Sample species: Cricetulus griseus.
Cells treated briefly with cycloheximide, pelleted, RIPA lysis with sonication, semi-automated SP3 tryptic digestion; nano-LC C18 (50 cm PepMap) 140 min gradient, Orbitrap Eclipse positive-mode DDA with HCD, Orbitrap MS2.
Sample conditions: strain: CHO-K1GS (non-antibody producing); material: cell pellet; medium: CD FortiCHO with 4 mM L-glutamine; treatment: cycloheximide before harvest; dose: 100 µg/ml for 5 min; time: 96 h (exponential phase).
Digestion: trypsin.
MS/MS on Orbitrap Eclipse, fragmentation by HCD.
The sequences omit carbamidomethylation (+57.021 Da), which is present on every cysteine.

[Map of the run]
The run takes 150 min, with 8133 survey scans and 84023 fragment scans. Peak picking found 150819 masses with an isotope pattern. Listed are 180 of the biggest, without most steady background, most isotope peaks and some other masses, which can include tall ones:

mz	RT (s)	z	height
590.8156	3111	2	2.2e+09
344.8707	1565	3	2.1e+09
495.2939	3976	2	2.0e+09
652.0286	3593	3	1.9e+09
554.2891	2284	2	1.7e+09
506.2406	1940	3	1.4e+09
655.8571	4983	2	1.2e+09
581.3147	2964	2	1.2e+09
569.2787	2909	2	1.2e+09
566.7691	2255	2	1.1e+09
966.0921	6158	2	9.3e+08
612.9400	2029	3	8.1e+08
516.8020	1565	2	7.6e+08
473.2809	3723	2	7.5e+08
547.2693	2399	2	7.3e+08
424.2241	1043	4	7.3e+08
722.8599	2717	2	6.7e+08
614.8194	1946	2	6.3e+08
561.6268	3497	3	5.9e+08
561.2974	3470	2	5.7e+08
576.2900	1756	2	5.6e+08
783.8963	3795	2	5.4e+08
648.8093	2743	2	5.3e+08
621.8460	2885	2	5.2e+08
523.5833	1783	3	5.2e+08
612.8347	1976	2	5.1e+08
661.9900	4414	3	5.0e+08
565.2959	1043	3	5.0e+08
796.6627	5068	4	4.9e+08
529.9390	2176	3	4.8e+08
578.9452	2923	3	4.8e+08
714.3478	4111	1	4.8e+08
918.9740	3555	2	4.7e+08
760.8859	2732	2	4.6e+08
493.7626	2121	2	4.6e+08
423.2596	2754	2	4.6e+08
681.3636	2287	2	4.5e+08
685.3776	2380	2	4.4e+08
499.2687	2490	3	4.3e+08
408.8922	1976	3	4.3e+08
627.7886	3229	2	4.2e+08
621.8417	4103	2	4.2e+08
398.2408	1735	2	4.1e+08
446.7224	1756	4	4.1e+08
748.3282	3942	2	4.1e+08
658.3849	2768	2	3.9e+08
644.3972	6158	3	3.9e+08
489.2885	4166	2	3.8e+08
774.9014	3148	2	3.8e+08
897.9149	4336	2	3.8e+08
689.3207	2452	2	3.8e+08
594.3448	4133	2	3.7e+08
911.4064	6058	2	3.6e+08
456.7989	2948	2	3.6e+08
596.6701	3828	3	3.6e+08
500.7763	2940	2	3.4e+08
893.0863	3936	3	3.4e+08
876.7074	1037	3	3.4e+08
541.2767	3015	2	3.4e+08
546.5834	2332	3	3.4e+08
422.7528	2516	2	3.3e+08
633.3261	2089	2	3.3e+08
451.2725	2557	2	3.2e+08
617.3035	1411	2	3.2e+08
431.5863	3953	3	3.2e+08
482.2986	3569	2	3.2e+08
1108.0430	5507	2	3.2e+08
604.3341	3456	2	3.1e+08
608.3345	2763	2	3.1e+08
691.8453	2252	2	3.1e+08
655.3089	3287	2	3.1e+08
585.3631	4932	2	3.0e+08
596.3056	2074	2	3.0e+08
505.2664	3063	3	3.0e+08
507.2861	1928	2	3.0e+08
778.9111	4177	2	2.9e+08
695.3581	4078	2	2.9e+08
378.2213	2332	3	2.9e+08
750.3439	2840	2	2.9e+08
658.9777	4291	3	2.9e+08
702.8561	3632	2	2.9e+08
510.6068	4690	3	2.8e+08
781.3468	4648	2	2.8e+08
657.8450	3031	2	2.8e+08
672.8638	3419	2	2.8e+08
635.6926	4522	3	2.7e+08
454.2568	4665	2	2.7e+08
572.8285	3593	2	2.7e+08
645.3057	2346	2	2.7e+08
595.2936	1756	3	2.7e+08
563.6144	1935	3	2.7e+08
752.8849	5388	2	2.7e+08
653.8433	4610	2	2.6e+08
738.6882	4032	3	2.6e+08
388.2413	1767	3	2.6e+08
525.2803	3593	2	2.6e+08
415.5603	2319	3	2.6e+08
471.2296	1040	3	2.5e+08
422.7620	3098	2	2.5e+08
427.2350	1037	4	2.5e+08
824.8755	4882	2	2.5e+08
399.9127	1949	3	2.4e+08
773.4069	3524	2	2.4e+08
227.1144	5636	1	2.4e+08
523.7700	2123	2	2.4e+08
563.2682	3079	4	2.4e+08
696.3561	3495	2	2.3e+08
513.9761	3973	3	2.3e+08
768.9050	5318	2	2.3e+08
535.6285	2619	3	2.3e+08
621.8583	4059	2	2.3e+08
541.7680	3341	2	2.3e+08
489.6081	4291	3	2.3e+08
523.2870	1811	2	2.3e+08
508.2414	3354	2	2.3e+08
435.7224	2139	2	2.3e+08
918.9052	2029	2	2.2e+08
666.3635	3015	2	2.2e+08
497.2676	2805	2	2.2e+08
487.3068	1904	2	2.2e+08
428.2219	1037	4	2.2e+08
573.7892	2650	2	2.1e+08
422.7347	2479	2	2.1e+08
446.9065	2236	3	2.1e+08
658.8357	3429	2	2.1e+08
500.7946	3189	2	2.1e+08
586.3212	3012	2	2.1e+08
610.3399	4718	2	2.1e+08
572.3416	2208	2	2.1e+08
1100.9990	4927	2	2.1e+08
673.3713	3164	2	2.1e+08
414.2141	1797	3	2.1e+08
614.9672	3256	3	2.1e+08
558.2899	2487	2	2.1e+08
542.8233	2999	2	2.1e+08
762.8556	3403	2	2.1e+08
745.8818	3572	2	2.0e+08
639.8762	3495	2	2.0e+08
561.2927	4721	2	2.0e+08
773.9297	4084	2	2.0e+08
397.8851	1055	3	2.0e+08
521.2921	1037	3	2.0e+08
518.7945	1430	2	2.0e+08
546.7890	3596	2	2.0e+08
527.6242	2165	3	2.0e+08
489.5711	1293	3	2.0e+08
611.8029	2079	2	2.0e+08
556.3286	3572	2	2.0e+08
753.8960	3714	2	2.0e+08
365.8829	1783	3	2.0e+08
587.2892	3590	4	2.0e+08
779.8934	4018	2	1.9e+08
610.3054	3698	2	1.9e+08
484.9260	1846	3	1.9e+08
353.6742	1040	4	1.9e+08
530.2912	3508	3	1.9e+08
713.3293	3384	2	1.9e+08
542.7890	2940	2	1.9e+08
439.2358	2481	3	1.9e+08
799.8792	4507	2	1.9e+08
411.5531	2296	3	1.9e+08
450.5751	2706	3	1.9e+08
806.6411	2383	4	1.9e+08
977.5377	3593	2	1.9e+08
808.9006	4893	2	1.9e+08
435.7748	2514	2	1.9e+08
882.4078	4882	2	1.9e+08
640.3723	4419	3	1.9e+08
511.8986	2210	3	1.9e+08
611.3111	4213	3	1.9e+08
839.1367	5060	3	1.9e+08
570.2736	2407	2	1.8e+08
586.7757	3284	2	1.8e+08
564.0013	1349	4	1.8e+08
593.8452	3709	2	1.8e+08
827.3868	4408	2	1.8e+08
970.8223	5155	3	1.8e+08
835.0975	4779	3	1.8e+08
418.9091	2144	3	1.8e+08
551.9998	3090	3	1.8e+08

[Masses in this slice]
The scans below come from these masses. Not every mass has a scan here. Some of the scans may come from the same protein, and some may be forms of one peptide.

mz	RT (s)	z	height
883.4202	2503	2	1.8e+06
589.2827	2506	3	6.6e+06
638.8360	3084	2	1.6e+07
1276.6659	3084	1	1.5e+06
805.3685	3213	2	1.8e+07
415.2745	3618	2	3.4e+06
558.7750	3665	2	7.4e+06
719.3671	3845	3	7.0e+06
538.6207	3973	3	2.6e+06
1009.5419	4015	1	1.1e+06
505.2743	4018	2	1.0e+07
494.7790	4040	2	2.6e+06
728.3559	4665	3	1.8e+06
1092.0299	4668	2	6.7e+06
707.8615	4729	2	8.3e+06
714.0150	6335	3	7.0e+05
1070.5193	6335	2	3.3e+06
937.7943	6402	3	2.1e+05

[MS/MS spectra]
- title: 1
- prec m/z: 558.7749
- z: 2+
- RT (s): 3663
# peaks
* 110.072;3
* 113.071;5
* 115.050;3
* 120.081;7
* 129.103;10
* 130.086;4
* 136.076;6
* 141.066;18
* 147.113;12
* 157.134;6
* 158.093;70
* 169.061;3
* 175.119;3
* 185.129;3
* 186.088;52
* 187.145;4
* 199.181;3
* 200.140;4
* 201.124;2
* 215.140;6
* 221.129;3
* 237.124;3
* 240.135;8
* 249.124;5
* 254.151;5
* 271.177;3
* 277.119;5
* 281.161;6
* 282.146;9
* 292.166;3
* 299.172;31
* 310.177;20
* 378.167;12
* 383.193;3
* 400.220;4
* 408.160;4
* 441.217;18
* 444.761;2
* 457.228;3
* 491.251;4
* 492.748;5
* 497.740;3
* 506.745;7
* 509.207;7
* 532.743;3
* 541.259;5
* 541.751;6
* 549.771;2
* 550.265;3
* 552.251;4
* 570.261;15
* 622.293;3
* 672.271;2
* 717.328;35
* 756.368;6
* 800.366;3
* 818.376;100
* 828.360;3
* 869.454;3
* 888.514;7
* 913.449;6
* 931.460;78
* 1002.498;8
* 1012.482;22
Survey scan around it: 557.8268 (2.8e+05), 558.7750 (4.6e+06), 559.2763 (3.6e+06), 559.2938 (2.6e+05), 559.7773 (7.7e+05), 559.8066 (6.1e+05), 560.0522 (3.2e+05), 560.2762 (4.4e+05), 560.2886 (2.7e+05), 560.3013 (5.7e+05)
Proposed sequence: NALTFEMYK - very high, 99%
Source protein: Enoyl-CoA delta isomerase 2 (H671_3g10498, A0A061I6T9)
Labelled peaks:
- 120.081: F immonium
- 129.103: y1-H2O
- 130.086: y1-NH3
- 136.076: Y immonium
- 147.113: y1
- 157.134: int AL-CO
- 158.093: a2
- 169.061: b2-NH3
- 185.129: int AL
- 186.088: b2
- 187.145: int LT-CO
- 215.140: int LT
- 221.129: int TF-CO
- 249.124: int TF
- 271.177: a3
- 277.119: y4-NH3^2
- 281.161: b3-H2O
- 282.146: b3-NH3
- 292.166: y2-H2O
- 299.172: b3
- 310.177: y2
- 378.167: int TFE
- 383.193: b4-NH3
- 400.220: b4
- 408.160: int FEM
- 441.217: y3
- 457.228: y7-H2O^2
- 491.251: int LTFE
- 492.748: y8-H2O^2
- 509.207: int TFEM
- 549.771: precursor-H2O^2
- 550.265: precursor-NH3^2
- 552.251: y4-H2O
- 570.261: y4
- 717.328: y5
- 800.366: y6-H2O
- 818.376: y6
- 913.449: y7-H2O
- 931.460: y7
- 1002.498: y8

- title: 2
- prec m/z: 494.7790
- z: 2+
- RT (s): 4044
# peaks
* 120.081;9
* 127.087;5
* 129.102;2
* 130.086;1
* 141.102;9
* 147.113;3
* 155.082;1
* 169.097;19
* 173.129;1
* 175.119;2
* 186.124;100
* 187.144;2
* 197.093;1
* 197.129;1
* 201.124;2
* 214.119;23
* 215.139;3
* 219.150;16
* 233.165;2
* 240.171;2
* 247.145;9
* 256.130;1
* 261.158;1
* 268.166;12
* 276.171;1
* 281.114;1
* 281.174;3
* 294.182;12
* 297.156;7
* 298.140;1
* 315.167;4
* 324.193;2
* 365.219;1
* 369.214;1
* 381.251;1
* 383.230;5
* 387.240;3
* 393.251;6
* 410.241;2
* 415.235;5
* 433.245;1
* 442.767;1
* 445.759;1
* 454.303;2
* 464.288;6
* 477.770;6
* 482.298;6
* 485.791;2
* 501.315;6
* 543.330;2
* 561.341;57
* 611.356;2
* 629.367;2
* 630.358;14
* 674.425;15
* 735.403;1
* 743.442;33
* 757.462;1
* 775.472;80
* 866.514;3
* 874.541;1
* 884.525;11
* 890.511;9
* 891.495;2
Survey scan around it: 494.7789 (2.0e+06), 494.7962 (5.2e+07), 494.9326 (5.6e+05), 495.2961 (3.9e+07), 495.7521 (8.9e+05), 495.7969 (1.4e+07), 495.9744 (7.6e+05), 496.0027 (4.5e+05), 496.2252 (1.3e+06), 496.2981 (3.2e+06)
Proposed sequence: PGVFDLVNK - low, 60%
Source protein: Enoyl-CoA delta isomerase 2 (H671_3g10498, A0A061I6T9), if the peptide is right
Labelled peaks:
- 120.081: F immonium
- 127.087: a2
- 129.102: y1-H2O
- 130.086: y1-NH3
- 147.113: y1
- 155.082: b2
- 261.158: y2
- 735.403: y6
- 891.495: y8

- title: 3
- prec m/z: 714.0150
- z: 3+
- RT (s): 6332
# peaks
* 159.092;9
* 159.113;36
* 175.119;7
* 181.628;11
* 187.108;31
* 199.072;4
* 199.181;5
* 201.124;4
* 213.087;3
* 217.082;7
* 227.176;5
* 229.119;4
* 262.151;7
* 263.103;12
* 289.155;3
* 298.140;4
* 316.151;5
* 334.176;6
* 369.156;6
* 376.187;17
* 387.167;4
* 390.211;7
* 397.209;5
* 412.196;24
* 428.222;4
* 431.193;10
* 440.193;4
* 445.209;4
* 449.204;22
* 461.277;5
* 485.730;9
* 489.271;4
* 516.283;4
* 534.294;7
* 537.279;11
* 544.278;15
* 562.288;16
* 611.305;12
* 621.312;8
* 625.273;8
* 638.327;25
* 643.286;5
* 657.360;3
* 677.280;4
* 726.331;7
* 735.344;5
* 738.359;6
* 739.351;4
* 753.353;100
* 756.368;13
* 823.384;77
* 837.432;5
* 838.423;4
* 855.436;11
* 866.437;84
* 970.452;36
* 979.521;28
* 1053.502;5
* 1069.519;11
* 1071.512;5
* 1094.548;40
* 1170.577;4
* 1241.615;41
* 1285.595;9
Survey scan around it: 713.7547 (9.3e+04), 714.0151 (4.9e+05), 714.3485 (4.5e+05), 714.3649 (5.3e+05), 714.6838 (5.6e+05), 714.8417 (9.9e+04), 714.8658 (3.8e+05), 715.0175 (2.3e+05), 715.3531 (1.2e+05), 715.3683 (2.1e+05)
Proposed sequence: EAWAQGLVSEVFPDSTFEK - very high, 99%
Source protein: Enoyl-CoA delta isomerase 2 (H671_3g10498, A0A061I6T9)
Labelled peaks:
- 159.092: W immonium
- 298.140: int VSE-H2O
- 316.151: int VSE
- 369.156: b3-H2O
- 376.187: int EVF
- 387.167: b3
- 412.196: y7^2
- 440.193: b4-H2O
- 485.730: y8^2
- 611.305: y5
- 625.273: b6-H2O
- 643.286: b6
- 677.280: int PDSTFE
- 726.331: y6
- 738.359: b7-H2O
- 756.368: b7
- 823.384: y7
- 837.432: b8-H2O
- 855.436: b8
- 970.452: y8
- 1053.502: b10-H2O
- 1069.519: y9
- 1071.512: b10
- 1170.577: b11
- 1285.595: y11
Another precursor seems to contribute: SVFDLIDTFQSR [z=2] - y1 175.119, b2 187.108, y2 262.151, b3 334.176, y3 390.211, b4 449.204, y4 537.279, b5 562.288, y5 638.327, y6 753.353, y7 866.437, y8 979.521, y9 1094.548, y10 1241.615

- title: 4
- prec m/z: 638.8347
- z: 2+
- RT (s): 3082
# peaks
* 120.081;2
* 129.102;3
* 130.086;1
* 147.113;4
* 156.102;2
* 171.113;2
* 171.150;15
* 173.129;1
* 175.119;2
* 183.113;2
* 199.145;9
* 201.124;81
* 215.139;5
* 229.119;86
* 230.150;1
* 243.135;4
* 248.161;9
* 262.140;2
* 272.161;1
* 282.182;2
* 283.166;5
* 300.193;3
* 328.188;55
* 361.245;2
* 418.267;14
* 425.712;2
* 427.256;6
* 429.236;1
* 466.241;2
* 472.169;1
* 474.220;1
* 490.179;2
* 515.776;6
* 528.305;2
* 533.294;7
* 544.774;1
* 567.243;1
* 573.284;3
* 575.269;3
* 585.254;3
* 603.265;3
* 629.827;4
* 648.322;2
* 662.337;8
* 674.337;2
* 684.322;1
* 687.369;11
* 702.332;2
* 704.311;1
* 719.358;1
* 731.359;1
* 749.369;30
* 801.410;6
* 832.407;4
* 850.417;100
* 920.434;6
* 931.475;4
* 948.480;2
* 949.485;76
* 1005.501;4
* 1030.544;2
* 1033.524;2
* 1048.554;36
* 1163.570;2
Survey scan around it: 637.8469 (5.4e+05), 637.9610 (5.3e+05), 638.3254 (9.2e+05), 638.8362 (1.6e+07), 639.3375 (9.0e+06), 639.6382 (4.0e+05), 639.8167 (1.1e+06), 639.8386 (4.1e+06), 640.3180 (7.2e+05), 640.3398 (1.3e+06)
Proposed sequence: DIVVTSEDGITK - very high, 99%
Source protein: Enoyl-CoA delta isomerase 2 (H671_3g10498, A0A061I6T9)
Labelled peaks:
- 129.102: y1-H2O
- 130.086: y1-NH3
- 147.113: y1
- 171.150: int VV-CO
- 199.145: int VV
- 201.124: a2
- 215.139: int IT
- 229.119: b2
- 230.150: y2-H2O
- 248.161: y2
- 300.193: a3
- 328.188: b3
- 361.245: y3
- 418.267: y4
- 425.712: y8^2
- 427.256: b4
- 466.241: y9-H2O^2
- 515.776: y10-H2O^2
- 528.305: b5
- 533.294: y5
- 629.827: precursor-H2O^2
- 662.337: y6
- 731.359: y7-H2O
- 749.369: y7
- 832.407: y8-H2O
- 850.417: y8
- 931.475: y9-H2O
- 949.485: y9
- 1030.544: y10-H2O
- 1048.554: y10
Another precursor seems to contribute: LGTGFNPNTLDK [z=2] - b2 171.113, y2 262.140, b3 272.161, y6 687.369, y7 801.410, y8 948.480, y9 1005.501, y11 1163.570

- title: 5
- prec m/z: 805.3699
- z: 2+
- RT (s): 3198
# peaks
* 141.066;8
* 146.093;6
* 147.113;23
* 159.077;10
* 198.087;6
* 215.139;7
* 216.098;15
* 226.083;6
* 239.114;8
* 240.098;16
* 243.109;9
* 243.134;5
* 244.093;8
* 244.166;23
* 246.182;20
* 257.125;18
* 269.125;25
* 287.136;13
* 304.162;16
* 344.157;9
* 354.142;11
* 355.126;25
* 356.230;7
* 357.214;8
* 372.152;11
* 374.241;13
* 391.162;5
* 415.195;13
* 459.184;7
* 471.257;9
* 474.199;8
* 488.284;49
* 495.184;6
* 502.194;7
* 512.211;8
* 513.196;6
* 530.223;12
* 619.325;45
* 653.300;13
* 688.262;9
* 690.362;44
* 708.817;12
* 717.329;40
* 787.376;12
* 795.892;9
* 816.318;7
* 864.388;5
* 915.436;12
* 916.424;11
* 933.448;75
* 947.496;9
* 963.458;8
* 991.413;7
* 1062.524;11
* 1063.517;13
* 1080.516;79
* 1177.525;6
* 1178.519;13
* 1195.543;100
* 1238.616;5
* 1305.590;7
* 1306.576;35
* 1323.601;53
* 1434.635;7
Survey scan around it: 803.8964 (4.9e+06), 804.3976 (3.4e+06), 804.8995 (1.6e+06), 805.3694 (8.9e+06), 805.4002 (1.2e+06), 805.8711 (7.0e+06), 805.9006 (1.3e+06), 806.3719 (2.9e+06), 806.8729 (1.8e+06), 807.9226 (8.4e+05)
Proposed sequence: ASQQDFENAMNQVK - very high, 99%
Source protein: Enoyl-CoA delta isomerase 2 (H671_3g10498, A0A061I6T9)
Labelled peaks:
- 141.066: b2-H2O
- 147.113: y1
- 159.077: b2
- 198.087: int SQ-H2O
- 216.098: int SQ
- 243.109: int NQ
- 244.093: int QD
- 246.182: y2
- 257.125: int QQ
- 269.125: b3-H2O
- 287.136: b3
- 344.157: int SQQ
- 356.230: y3-H2O
- 357.214: y3-NH3
- 372.152: int QQD
- 374.241: y3
- 391.162: int QDF
- 415.195: b4
- 459.184: int SQQD
- 471.257: y4-NH3
- 488.284: y4
- 512.211: b5-H2O
- 513.196: b5-NH3
- 530.223: b5
- 619.325: y5
- 653.300: y11-H2O^2
- 690.362: y6
- 717.329: y12-H2O^2
- 787.376: y7-NH3
- 915.436: y8-H2O
- 916.424: y8-NH3
- 933.448: y8
- 991.413: b9
- 1080.516: y9
- 1177.525: y10-H2O
- 1178.519: y10-NH3
- 1195.543: y10
- 1305.590: y11-H2O
- 1306.576: y11-NH3
- 1323.601: y11
- 1434.635: y12-NH3

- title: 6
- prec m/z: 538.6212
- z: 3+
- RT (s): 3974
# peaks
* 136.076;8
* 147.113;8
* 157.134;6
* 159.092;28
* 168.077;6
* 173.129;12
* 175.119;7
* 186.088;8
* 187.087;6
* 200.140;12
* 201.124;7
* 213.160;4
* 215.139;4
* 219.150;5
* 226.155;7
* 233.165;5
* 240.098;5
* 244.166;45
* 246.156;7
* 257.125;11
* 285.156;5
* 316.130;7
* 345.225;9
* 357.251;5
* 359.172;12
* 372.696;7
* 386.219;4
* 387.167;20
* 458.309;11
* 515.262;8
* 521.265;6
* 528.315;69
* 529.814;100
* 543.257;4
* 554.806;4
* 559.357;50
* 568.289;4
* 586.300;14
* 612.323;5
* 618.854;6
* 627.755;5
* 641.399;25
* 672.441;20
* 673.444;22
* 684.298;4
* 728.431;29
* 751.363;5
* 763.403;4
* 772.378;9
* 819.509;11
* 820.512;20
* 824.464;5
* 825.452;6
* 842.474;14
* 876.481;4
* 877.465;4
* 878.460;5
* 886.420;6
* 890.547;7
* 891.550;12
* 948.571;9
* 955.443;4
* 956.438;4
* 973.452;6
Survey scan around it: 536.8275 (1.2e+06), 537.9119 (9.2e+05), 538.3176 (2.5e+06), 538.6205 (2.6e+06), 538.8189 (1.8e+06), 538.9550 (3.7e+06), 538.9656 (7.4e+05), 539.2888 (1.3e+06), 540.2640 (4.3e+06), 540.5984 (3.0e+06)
Proposed sequence: AKWEAWNSLGNLPK - very high, 99%
Source protein: Enoyl-CoA delta isomerase 2 (H671_3g10498, A0A061I6T9)
Labelled peaks:
- 147.113: y1
- 159.092: W immonium
- 200.140: b2
- 226.155: y2-H2O
- 244.166: y2
- 285.156: int LGN
- 357.251: y3
- 386.219: b3
- 387.167: int WEA
- 515.262: b4
- 528.315: y5
- 568.289: b5-H2O
- 586.300: b5
- 641.399: y6
- 728.431: y7
- 772.378: b6
- 824.464: y8-H2O
- 825.452: y8-NH3
- 842.474: y8
- 886.420: b7
- 955.443: b8-H2O
- 973.452: b8
Another precursor seems to contribute: QGAFITLVAR [z=2] - y1 175.119, b2 186.088, y2 246.156, b3 257.125, y3 345.225, y4 458.309, y5 559.357, y6 672.441, y7 819.509, y8 890.547

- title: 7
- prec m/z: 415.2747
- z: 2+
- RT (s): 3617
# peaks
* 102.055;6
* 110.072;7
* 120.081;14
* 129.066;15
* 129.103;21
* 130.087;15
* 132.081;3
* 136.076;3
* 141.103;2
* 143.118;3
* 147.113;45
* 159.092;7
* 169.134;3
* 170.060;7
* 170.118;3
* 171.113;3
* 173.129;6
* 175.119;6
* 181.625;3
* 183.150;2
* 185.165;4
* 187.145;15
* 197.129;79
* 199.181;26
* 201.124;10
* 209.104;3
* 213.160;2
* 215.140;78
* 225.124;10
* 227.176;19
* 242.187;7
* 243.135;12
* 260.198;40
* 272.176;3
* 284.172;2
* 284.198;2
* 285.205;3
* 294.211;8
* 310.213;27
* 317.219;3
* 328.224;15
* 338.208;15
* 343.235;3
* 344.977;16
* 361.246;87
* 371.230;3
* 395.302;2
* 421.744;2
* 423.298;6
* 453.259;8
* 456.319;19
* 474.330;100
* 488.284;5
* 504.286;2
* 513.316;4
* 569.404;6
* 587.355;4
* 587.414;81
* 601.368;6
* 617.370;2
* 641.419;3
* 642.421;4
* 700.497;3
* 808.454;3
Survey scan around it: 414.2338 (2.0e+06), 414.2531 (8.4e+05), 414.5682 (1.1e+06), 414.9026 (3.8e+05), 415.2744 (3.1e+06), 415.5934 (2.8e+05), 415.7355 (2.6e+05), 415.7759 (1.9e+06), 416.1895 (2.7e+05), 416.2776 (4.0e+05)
Proposed sequence: EIILTLK - very high, 98%
Source protein: Enoyl-CoA delta isomerase 2 (H671_3g10498, A0A061I6T9)
Labelled peaks:
- 102.055: a1
- 129.103: y1-H2O
- 130.087: y1-NH3
- 147.113: y1
- 199.181: int II-CO
- 215.140: a2
- 225.124: b2-H2O
- 227.176: int II
- 242.187: y2-H2O
- 243.135: b2
- 260.198: y2
- 285.205: y5-H2O^2
- 294.211: y5^2
- 328.224: a3
- 338.208: b3-H2O
- 343.235: y3-H2O
- 361.246: y3
- 456.319: y4-H2O
- 474.330: y4
- 569.404: y5-H2O
- 587.414: y5
- 700.497: y6

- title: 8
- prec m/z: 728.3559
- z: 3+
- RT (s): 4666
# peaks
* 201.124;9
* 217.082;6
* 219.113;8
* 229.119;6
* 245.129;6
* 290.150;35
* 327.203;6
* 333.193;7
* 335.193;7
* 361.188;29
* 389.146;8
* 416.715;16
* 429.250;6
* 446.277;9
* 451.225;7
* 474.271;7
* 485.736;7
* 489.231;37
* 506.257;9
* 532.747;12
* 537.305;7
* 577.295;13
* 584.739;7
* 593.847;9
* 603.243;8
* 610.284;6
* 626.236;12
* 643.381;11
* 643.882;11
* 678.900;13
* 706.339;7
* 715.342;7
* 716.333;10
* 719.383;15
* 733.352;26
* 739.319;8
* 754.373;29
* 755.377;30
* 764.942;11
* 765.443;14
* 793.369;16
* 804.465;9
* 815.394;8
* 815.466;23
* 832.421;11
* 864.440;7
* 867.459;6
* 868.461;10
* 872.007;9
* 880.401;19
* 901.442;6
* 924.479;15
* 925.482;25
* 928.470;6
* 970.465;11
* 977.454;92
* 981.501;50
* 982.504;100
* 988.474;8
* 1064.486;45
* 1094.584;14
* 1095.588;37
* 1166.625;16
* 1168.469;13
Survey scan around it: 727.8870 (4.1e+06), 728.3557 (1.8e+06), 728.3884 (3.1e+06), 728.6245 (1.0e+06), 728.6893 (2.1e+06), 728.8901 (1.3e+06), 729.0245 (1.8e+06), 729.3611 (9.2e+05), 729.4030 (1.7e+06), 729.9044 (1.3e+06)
Proposed sequence: QNYVDLVSSLSPSSEASSQGK - high, 90%
Source protein: Enoyl-CoA delta isomerase 2 (H671_3g10498, A0A061I6T9)
Labelled peaks:
- 389.146: b3-NH3
- 489.231: y10^2
- 506.257: y5
- 532.747: y11^2
- 577.295: y6
- 603.243: b5-NH3
- 706.339: y7
- 715.342: b6-H2O
- 733.352: b6
- 793.369: y8
- 815.394: b7-NH3
- 832.421: b7
- 880.401: y9
- 901.442: b8-H2O
- 977.454: y10
- 988.474: b9-H2O
- 1064.486: y11
Another precursor seems to contribute: AAFALGGLGSGFASTK [z=2] - b3 290.150, y3 335.193, b4 361.188, b5 474.271, y8 754.373, y9 867.459, y10 924.479, y11 981.501, y12 1094.584

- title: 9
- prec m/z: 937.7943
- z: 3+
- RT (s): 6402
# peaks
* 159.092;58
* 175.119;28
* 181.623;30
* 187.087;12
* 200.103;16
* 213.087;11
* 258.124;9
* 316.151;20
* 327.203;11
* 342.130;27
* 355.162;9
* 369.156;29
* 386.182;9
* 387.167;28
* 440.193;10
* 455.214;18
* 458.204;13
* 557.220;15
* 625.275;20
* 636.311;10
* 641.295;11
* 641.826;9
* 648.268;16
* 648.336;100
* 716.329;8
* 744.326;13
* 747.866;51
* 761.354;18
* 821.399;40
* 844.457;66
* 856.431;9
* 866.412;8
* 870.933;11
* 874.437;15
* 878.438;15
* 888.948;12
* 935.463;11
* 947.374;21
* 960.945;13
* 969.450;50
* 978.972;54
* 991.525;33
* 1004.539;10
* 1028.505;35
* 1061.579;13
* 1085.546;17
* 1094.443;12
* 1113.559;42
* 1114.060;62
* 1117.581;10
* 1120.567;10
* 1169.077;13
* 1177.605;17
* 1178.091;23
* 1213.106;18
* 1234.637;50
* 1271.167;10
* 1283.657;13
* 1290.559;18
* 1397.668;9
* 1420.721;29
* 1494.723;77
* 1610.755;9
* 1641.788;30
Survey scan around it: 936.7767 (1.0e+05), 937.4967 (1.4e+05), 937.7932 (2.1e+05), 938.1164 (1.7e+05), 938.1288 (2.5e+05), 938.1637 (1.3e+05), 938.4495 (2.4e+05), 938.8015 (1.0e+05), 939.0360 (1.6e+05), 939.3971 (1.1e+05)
Relative to scan 3, the neutral mass is about 671.34 Da heavier. Recurring here: scan 3's b3. Shifted by that mass, divided by the ion's charge: that scan's y6 to 1397.668 (y11 here), y7 to 1494.723 (y12 here), y7^2 to 747.866 (y12^2 here), y8 to 1641.788 (y13 here), y8^2 to 821.399 (y13^2 here).
Proposed sequence: EAWAQGLVSEVFPDSTFEKEVWTR - very high, 99%
Source protein: Enoyl-CoA delta isomerase 2 (H671_3g10498, A0A061I6T9)
Labelled peaks:
- 159.092: W immonium
- 175.119: y1
- 200.103: int AQ
- 258.124: int AW
- 316.151: int VSE
- 369.156: b3-H2O
- 386.182: int WAQ
- 387.167: b3
- 440.193: b4-H2O
- 458.204: b4
- 625.275: b6-H2O
- 641.826: y10^2
- 747.866: y12^2
- 821.399: y13^2
- 870.933: y14^2
- 935.463: y15^2
- 978.972: y16^2
- 1028.505: y17^2
- 1113.559: y19^2
- 1114.060: y19^2 isotope
- 1169.077: y20-NH3^2
- 1213.106: y21^2
- 1397.668: y11
- 1494.723: y12
- 1641.788: y13
Another precursor seems to contribute: DPELWGSVLLESNPYR [z=2] - b2 213.087, b3 342.130, b4 455.214, y5 636.311, b5 641.295, y7 878.438, y8 991.525, y11 1234.637, y12 1420.721

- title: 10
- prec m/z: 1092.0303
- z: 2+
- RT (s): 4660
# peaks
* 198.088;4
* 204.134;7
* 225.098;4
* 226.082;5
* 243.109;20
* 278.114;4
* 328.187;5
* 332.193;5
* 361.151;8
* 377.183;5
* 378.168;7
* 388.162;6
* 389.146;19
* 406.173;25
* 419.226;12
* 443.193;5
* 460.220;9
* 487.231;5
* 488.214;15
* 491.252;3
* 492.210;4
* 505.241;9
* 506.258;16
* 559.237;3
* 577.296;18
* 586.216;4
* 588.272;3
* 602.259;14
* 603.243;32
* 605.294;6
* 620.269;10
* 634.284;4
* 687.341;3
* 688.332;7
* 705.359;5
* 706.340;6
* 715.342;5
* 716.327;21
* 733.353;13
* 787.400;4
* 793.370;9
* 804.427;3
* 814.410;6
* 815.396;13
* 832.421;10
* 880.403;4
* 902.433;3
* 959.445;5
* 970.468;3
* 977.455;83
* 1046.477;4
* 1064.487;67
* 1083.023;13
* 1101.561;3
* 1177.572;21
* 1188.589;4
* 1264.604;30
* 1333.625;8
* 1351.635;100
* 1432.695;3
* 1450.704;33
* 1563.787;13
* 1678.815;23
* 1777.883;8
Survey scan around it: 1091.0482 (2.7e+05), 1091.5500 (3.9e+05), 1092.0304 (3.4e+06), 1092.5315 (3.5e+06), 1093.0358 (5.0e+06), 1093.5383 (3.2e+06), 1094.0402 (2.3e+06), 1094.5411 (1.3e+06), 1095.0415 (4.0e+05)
The same neutral mass as scan 8, in a different charge state and at about the same time. The peaks in common include scan 8's b7, y5, y6, y7, y8, y9, y10 and y11.
Proposed sequence: QNYVDLVSSLSPSSEASSQGK - very high, 99%
Source protein: Enoyl-CoA delta isomerase 2 (H671_3g10498, A0A061I6T9)
Labelled peaks:
- 204.134: y2
- 225.098: b2-H2O
- 226.082: b2-NH3
- 243.109: b2
- 278.114: int NY
- 328.187: int VDL
- 332.193: y3
- 377.183: int NYV
- 378.168: int YVD
- 388.162: b3-H2O
- 389.146: b3-NH3
- 406.173: b3
- 419.226: y4
- 487.231: b4-H2O
- 488.214: b4-NH3
- 491.252: int YVDL
- 492.210: int NYVD
- 505.241: b4
- 506.258: y5
- 559.237: int PSSEAS
- 577.296: y6
- 602.259: b5-H2O
- 603.243: b5-NH3
- 620.269: b5
- 688.332: y7-H2O
- 705.359: a6
- 706.340: y7
- 715.342: b6-H2O
- 716.327: b6-NH3
- 733.353: b6
- 793.370: y8
- 804.427: a7
- 814.410: b7-H2O
- 815.396: b7-NH3
- 832.421: b7
- 880.403: y9
- 902.433: b8-NH3
- 959.445: y10-H2O
- 977.455: y10
- 1046.477: y11-H2O
- 1064.487: y11
- 1083.023: precursor-H2O^2
- 1101.561: b10-H2O
- 1177.572: y12
- 1188.589: b11-H2O
- 1264.604: y13
- 1333.625: y14-H2O
- 1351.635: y14
- 1432.695: y15-H2O
- 1450.704: y15
- 1563.787: y16
- 1678.815: y17
- 1777.883: y18

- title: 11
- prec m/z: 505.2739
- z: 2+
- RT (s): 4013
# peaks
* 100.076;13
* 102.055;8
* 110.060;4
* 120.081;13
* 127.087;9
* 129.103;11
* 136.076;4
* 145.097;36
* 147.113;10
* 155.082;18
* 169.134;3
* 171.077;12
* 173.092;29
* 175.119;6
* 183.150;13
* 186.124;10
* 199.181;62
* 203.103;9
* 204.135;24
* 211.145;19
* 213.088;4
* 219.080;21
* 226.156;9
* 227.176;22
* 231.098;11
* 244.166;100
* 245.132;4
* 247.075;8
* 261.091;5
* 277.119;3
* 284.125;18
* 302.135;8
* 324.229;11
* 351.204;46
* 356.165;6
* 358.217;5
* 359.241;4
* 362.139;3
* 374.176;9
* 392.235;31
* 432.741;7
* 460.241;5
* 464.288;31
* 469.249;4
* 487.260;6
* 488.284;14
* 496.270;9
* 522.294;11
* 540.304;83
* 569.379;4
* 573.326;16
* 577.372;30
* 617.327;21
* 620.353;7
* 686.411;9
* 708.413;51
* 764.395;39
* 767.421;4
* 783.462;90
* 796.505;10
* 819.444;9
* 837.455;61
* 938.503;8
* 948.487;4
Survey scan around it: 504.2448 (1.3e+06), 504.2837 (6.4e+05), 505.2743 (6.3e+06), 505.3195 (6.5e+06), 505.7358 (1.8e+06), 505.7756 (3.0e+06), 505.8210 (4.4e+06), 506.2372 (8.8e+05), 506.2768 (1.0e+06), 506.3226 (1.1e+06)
Proposed sequence: ATEMLLFGK - very high, 99%
Source protein: Enoyl-CoA delta isomerase 2 (H671_3g10498, A0A061I6T9)
Labelled peaks:
- 102.055: E immonium
- 120.081: F immonium
- 129.103: y1-H2O
- 145.097: a2
- 147.113: y1
- 155.082: b2-H2O
- 173.092: b2
- 186.124: y2-H2O
- 204.135: y2
- 284.125: b3-H2O
- 302.135: b3
- 351.204: y3
- 356.165: int EML-H2O
- 358.217: int MLL
- 362.139: int TEM
- 374.176: int EML
- 464.288: y4
- 487.260: int EMLL
- 496.270: precursor-H2O^2
- 577.372: y5
- 708.413: y6
- 819.444: y7-H2O
- 837.455: y7
- 938.503: y8
Another precursor seems to contribute: IIPLLTDPK [z=2] - b2 227.176, y2 244.166, b3 324.229, y4 460.241, y5 573.326, y6 686.411, y7 783.462

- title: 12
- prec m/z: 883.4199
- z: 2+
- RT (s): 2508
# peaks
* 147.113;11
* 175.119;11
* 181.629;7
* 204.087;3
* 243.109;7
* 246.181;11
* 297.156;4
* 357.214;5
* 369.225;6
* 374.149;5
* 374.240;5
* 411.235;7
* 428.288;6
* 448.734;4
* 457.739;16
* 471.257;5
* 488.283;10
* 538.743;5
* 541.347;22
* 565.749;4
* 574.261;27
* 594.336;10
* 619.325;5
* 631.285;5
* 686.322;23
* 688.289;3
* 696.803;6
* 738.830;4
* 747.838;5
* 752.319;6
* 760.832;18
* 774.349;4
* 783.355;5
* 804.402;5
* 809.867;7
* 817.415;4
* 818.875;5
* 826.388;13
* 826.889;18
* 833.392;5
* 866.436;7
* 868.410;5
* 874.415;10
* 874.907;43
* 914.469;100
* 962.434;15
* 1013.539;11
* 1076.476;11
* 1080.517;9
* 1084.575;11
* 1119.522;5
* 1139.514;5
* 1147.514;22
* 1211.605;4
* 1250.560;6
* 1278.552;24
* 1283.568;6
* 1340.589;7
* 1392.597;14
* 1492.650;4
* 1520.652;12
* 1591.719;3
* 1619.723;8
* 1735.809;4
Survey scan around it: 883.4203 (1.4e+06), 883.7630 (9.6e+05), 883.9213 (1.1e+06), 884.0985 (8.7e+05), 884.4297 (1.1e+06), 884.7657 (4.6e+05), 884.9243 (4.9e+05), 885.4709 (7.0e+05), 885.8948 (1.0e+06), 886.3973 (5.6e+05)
Compared with scan 5, this peptide measures about 156.10 Da heavier. Recurring here: that scan's y1, y2, y3, y4, y5 and y9. Moved by the same mass: that scan's b5 to 686.322 (b6 here), b9 to 1147.514 (b10 here).
Proposed sequence: RASQQDFENAMNQVK - very high, 99%
Source protein: Enoyl-CoA delta isomerase 2 (H671_3g10498, A0A061I6T9)
Labelled peaks:
- 147.113: y1
- 243.109: int NQ
- 246.181: y2
- 357.214: y3-NH3
- 374.149: int MNQ
- 374.240: y3
- 471.257: y4-NH3
- 488.283: y4
- 538.743: b9^2
- 565.749: b10-NH3^2
- 574.261: b10^2
- 619.325: y5
- 686.322: b6
- 688.289: b12-NH3^2
- 696.803: b12^2
- 752.319: b13-NH3^2
- 760.832: b13^2
- 804.402: y7
- 833.392: b7
- 874.415: precursor-H2O^2
- 874.907: precursor-NH3^2
- 962.434: b8
- 1076.476: b9
- 1080.517: y9
- 1119.522: a10
- 1147.514: b10
- 1250.560: a11
- 1278.552: b11
- 1392.597: b12
- 1520.652: b13
- 1591.719: y14-H2O
- 1619.723: b14

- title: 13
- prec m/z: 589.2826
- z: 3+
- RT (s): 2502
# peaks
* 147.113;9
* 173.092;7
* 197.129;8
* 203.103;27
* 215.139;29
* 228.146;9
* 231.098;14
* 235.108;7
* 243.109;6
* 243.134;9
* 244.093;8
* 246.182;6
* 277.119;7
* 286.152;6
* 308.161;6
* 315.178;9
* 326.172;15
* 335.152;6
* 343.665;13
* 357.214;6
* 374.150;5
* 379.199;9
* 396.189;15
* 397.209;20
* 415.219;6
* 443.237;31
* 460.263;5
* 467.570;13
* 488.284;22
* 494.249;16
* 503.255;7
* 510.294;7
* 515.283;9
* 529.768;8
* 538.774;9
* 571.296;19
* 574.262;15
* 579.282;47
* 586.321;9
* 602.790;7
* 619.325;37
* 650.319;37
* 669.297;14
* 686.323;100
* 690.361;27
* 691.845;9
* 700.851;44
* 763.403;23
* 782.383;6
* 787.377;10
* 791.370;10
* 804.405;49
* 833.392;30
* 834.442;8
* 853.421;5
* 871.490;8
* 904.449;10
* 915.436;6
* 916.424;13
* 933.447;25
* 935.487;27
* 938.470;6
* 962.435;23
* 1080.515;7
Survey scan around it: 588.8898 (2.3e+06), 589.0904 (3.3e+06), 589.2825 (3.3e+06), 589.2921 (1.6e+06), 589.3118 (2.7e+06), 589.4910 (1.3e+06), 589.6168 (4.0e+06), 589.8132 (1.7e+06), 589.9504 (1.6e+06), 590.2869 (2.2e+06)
Same neutral mass as scan 12, in a different charge state and at about the same time. The peaks in common include scan 12's b8, b10^2, y1, y2, y4, y5, y7 and y9.
Proposed sequence: RASQQDFENAMNQVK - very high, 99%
Source protein: Enoyl-CoA delta isomerase 2 (H671_3g10498, A0A061I6T9)
Labelled peaks:
- 147.113: y1
- 228.146: b2
- 243.109: int NQ
- 244.093: int QD
- 246.182: y2
- 277.119: int FE
- 286.152: b5^2
- 315.178: b3
- 335.152: b6-NH3^2
- 343.665: b6^2
- 357.214: y3-NH3
- 374.150: int MNQ
- 443.237: b4
- 488.284: y4
- 571.296: b5
- 574.262: b10^2
- 619.325: y5
- 669.297: b6-NH3
- 686.323: b6
- 690.361: y6
- 787.377: y7-NH3
- 804.405: y7
- 833.392: b7
- 915.436: y8-H2O
- 916.424: y8-NH3
- 933.447: y8
- 962.435: b8
- 1080.515: y9

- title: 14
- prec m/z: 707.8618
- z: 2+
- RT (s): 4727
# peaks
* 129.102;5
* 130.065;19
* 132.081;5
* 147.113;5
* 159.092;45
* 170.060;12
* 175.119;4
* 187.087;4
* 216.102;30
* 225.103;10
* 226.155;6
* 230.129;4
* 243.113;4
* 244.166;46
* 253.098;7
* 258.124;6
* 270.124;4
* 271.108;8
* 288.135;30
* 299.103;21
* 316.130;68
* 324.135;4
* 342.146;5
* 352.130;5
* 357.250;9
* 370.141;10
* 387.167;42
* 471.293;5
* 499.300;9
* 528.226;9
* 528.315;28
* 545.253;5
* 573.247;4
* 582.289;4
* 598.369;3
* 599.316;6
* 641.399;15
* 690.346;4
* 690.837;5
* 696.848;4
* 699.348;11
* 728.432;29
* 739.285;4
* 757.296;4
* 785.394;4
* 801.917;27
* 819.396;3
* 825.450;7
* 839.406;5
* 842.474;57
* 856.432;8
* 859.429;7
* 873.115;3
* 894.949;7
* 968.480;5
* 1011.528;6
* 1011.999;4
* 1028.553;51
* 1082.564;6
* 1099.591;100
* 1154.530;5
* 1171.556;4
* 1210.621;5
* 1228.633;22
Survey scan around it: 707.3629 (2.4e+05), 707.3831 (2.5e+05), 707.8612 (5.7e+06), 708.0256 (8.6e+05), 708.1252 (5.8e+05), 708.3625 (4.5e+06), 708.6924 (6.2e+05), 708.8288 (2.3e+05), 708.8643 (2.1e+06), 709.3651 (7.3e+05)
Relative to scan 6, this peptide measures about 199.13 Da lighter. The peaks in common include scan 6's y1, y2, y3, y5, y6, y7 and y8. Shifted by that mass: scan 6's b4 to 316.130 (b2 here), b5 to 387.167 (b3 here), b6 to 573.247 (b4 here).
Proposed sequence: WEAWNSLGNLPK - very high, 99%
Source protein: Enoyl-CoA delta isomerase 2 (H671_3g10498, A0A061I6T9)
Labelled peaks:
- 129.102: y1-H2O
- 147.113: y1
- 159.092: W immonium
- 226.155: y2-H2O
- 230.129: int AW-CO
- 244.166: y2
- 258.124: int AW
- 288.135: a2
- 316.130: b2
- 357.250: y3
- 387.167: b3
- 471.293: y4
- 528.315: y5
- 545.253: a4
- 573.247: b4
- 641.399: y6
- 699.348: precursor-NH3^2
- 728.432: y7
- 757.296: b6-NH3
- 825.450: y8-NH3
- 842.474: y8
- 1011.528: y9-NH3
- 1028.553: y9
- 1082.564: y10-NH3
- 1099.591: y10
- 1154.530: b10-NH3
- 1171.556: b10
- 1210.621: y11-H2O
- 1228.633: y11

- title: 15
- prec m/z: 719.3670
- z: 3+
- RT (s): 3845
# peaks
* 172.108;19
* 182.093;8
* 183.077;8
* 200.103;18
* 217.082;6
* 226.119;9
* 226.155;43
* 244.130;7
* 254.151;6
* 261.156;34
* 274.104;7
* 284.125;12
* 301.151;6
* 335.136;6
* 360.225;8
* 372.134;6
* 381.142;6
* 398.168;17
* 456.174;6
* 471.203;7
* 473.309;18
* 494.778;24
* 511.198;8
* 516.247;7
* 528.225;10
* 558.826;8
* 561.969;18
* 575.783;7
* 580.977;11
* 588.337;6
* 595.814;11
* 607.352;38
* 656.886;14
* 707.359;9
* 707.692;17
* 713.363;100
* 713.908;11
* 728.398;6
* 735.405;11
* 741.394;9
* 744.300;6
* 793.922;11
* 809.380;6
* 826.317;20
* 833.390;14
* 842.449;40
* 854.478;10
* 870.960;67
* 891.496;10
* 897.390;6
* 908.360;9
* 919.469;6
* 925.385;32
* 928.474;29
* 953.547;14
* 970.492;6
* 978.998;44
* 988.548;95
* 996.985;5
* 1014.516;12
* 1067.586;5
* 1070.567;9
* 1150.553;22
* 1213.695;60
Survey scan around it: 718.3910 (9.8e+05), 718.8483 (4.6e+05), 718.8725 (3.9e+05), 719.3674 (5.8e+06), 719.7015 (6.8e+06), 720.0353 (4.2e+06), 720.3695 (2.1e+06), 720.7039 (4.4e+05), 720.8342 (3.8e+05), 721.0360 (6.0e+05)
Proposed sequence: QATDGPCNVPKPGVFDLVNK - very high, 99%
Source protein: Enoyl-CoA delta isomerase 2 (H671_3g10498, A0A061I6T9)
Labelled peaks:
- 172.108: a2
- 182.093: b2-H2O
- 183.077: b2-NH3
- 200.103: b2
- 217.082: int TD
- 226.155: int PK
- 244.130: y2-NH3
- 254.151: int PGV
- 261.156: y2
- 274.104: int TDG
- 284.125: b3-NH3
- 301.151: b3
- 360.225: y3
- 372.134: int PCN
- 398.168: b4-H2O
- 456.174: b5-NH3
- 471.203: int PCNV
- 473.309: y4
- 494.778: y9^2
- 516.247: int PGVFD
- 558.826: y10^2
- 588.337: y5
- 607.352: y11^2
- 656.886: y12^2
- 713.363: precursor-H2O^3
- 713.908: y13^2
- 735.405: y6
- 793.922: y14^2
- 826.317: b8-H2O
- 833.390: b16-H2O^2
- 842.449: y15^2
- 870.960: y16^2
- 891.496: y8
- 919.469: y17-H2O^2
- 925.385: b9-H2O
- 928.474: y17^2
- 970.492: y18-NH3^2
- 978.998: y18^2
- 988.548: y9
- 996.985: b19-NH3^2
- 1014.516: y19^2
- 1213.695: y11

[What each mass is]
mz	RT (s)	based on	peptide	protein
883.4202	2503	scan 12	RASQQDFENAMNQVK	Enoyl-CoA delta isomerase 2 (A0A061I6T9)
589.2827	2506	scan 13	RASQQDFENAMNQVK	Enoyl-CoA delta isomerase 2 (A0A061I6T9)
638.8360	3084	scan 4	DIVVTSEDGITK	Enoyl-CoA delta isomerase 2 (A0A061I6T9)
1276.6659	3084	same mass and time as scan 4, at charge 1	DIVVTSEDGITK	Enoyl-CoA delta isomerase 2 (A0A061I6T9)
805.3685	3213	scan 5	ASQQDFENAMNQVK	Enoyl-CoA delta isomerase 2 (A0A061I6T9)
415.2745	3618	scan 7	EIILTLK	Enoyl-CoA delta isomerase 2 (A0A061I6T9)
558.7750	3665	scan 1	NALTFEMYK	Enoyl-CoA delta isomerase 2 (A0A061I6T9)
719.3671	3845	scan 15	QATDGPCNVPKPGVFDLVNK	Enoyl-CoA delta isomerase 2 (A0A061I6T9)
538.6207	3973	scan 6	AKWEAWNSLGNLPK	Enoyl-CoA delta isomerase 2 (A0A061I6T9)
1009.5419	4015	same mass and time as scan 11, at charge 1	ATEMLLFGK	Enoyl-CoA delta isomerase 2 (A0A061I6T9)
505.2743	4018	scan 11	ATEMLLFGK	Enoyl-CoA delta isomerase 2 (A0A061I6T9)
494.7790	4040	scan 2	PGVFDLVNK (uncertain)	Enoyl-CoA delta isomerase 2 (A0A061I6T9), if the peptide is right
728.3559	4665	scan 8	QNYVDLVSSLSPSSEASSQGK	Enoyl-CoA delta isomerase 2 (A0A061I6T9)
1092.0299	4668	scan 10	QNYVDLVSSLSPSSEASSQGK	Enoyl-CoA delta isomerase 2 (A0A061I6T9)
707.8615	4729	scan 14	WEAWNSLGNLPK	Enoyl-CoA delta isomerase 2 (A0A061I6T9)
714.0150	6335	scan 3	EAWAQGLVSEVFPDSTFEK	Enoyl-CoA delta isomerase 2 (A0A061I6T9)
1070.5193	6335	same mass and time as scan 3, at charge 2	EAWAQGLVSEVFPDSTFEK	Enoyl-CoA delta isomerase 2 (A0A061I6T9)
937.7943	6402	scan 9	EAWAQGLVSEVFPDSTFEKEVWTR	Enoyl-CoA delta isomerase 2 (A0A061I6T9)

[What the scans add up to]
- Scans 1, 3, 4, 5, 6, 7, 8, 9, 10, 11, 12, 13, 14 and 15: 12 peptides of Enoyl-CoA delta isomerase 2 (H671_3g10498, A0A061I6T9). These scans cover residues 86-100, 120-153, 158-178, 190-201, 211-226, 344-352 and 358-381 of its 442 residues. Scan 2 may belong here too.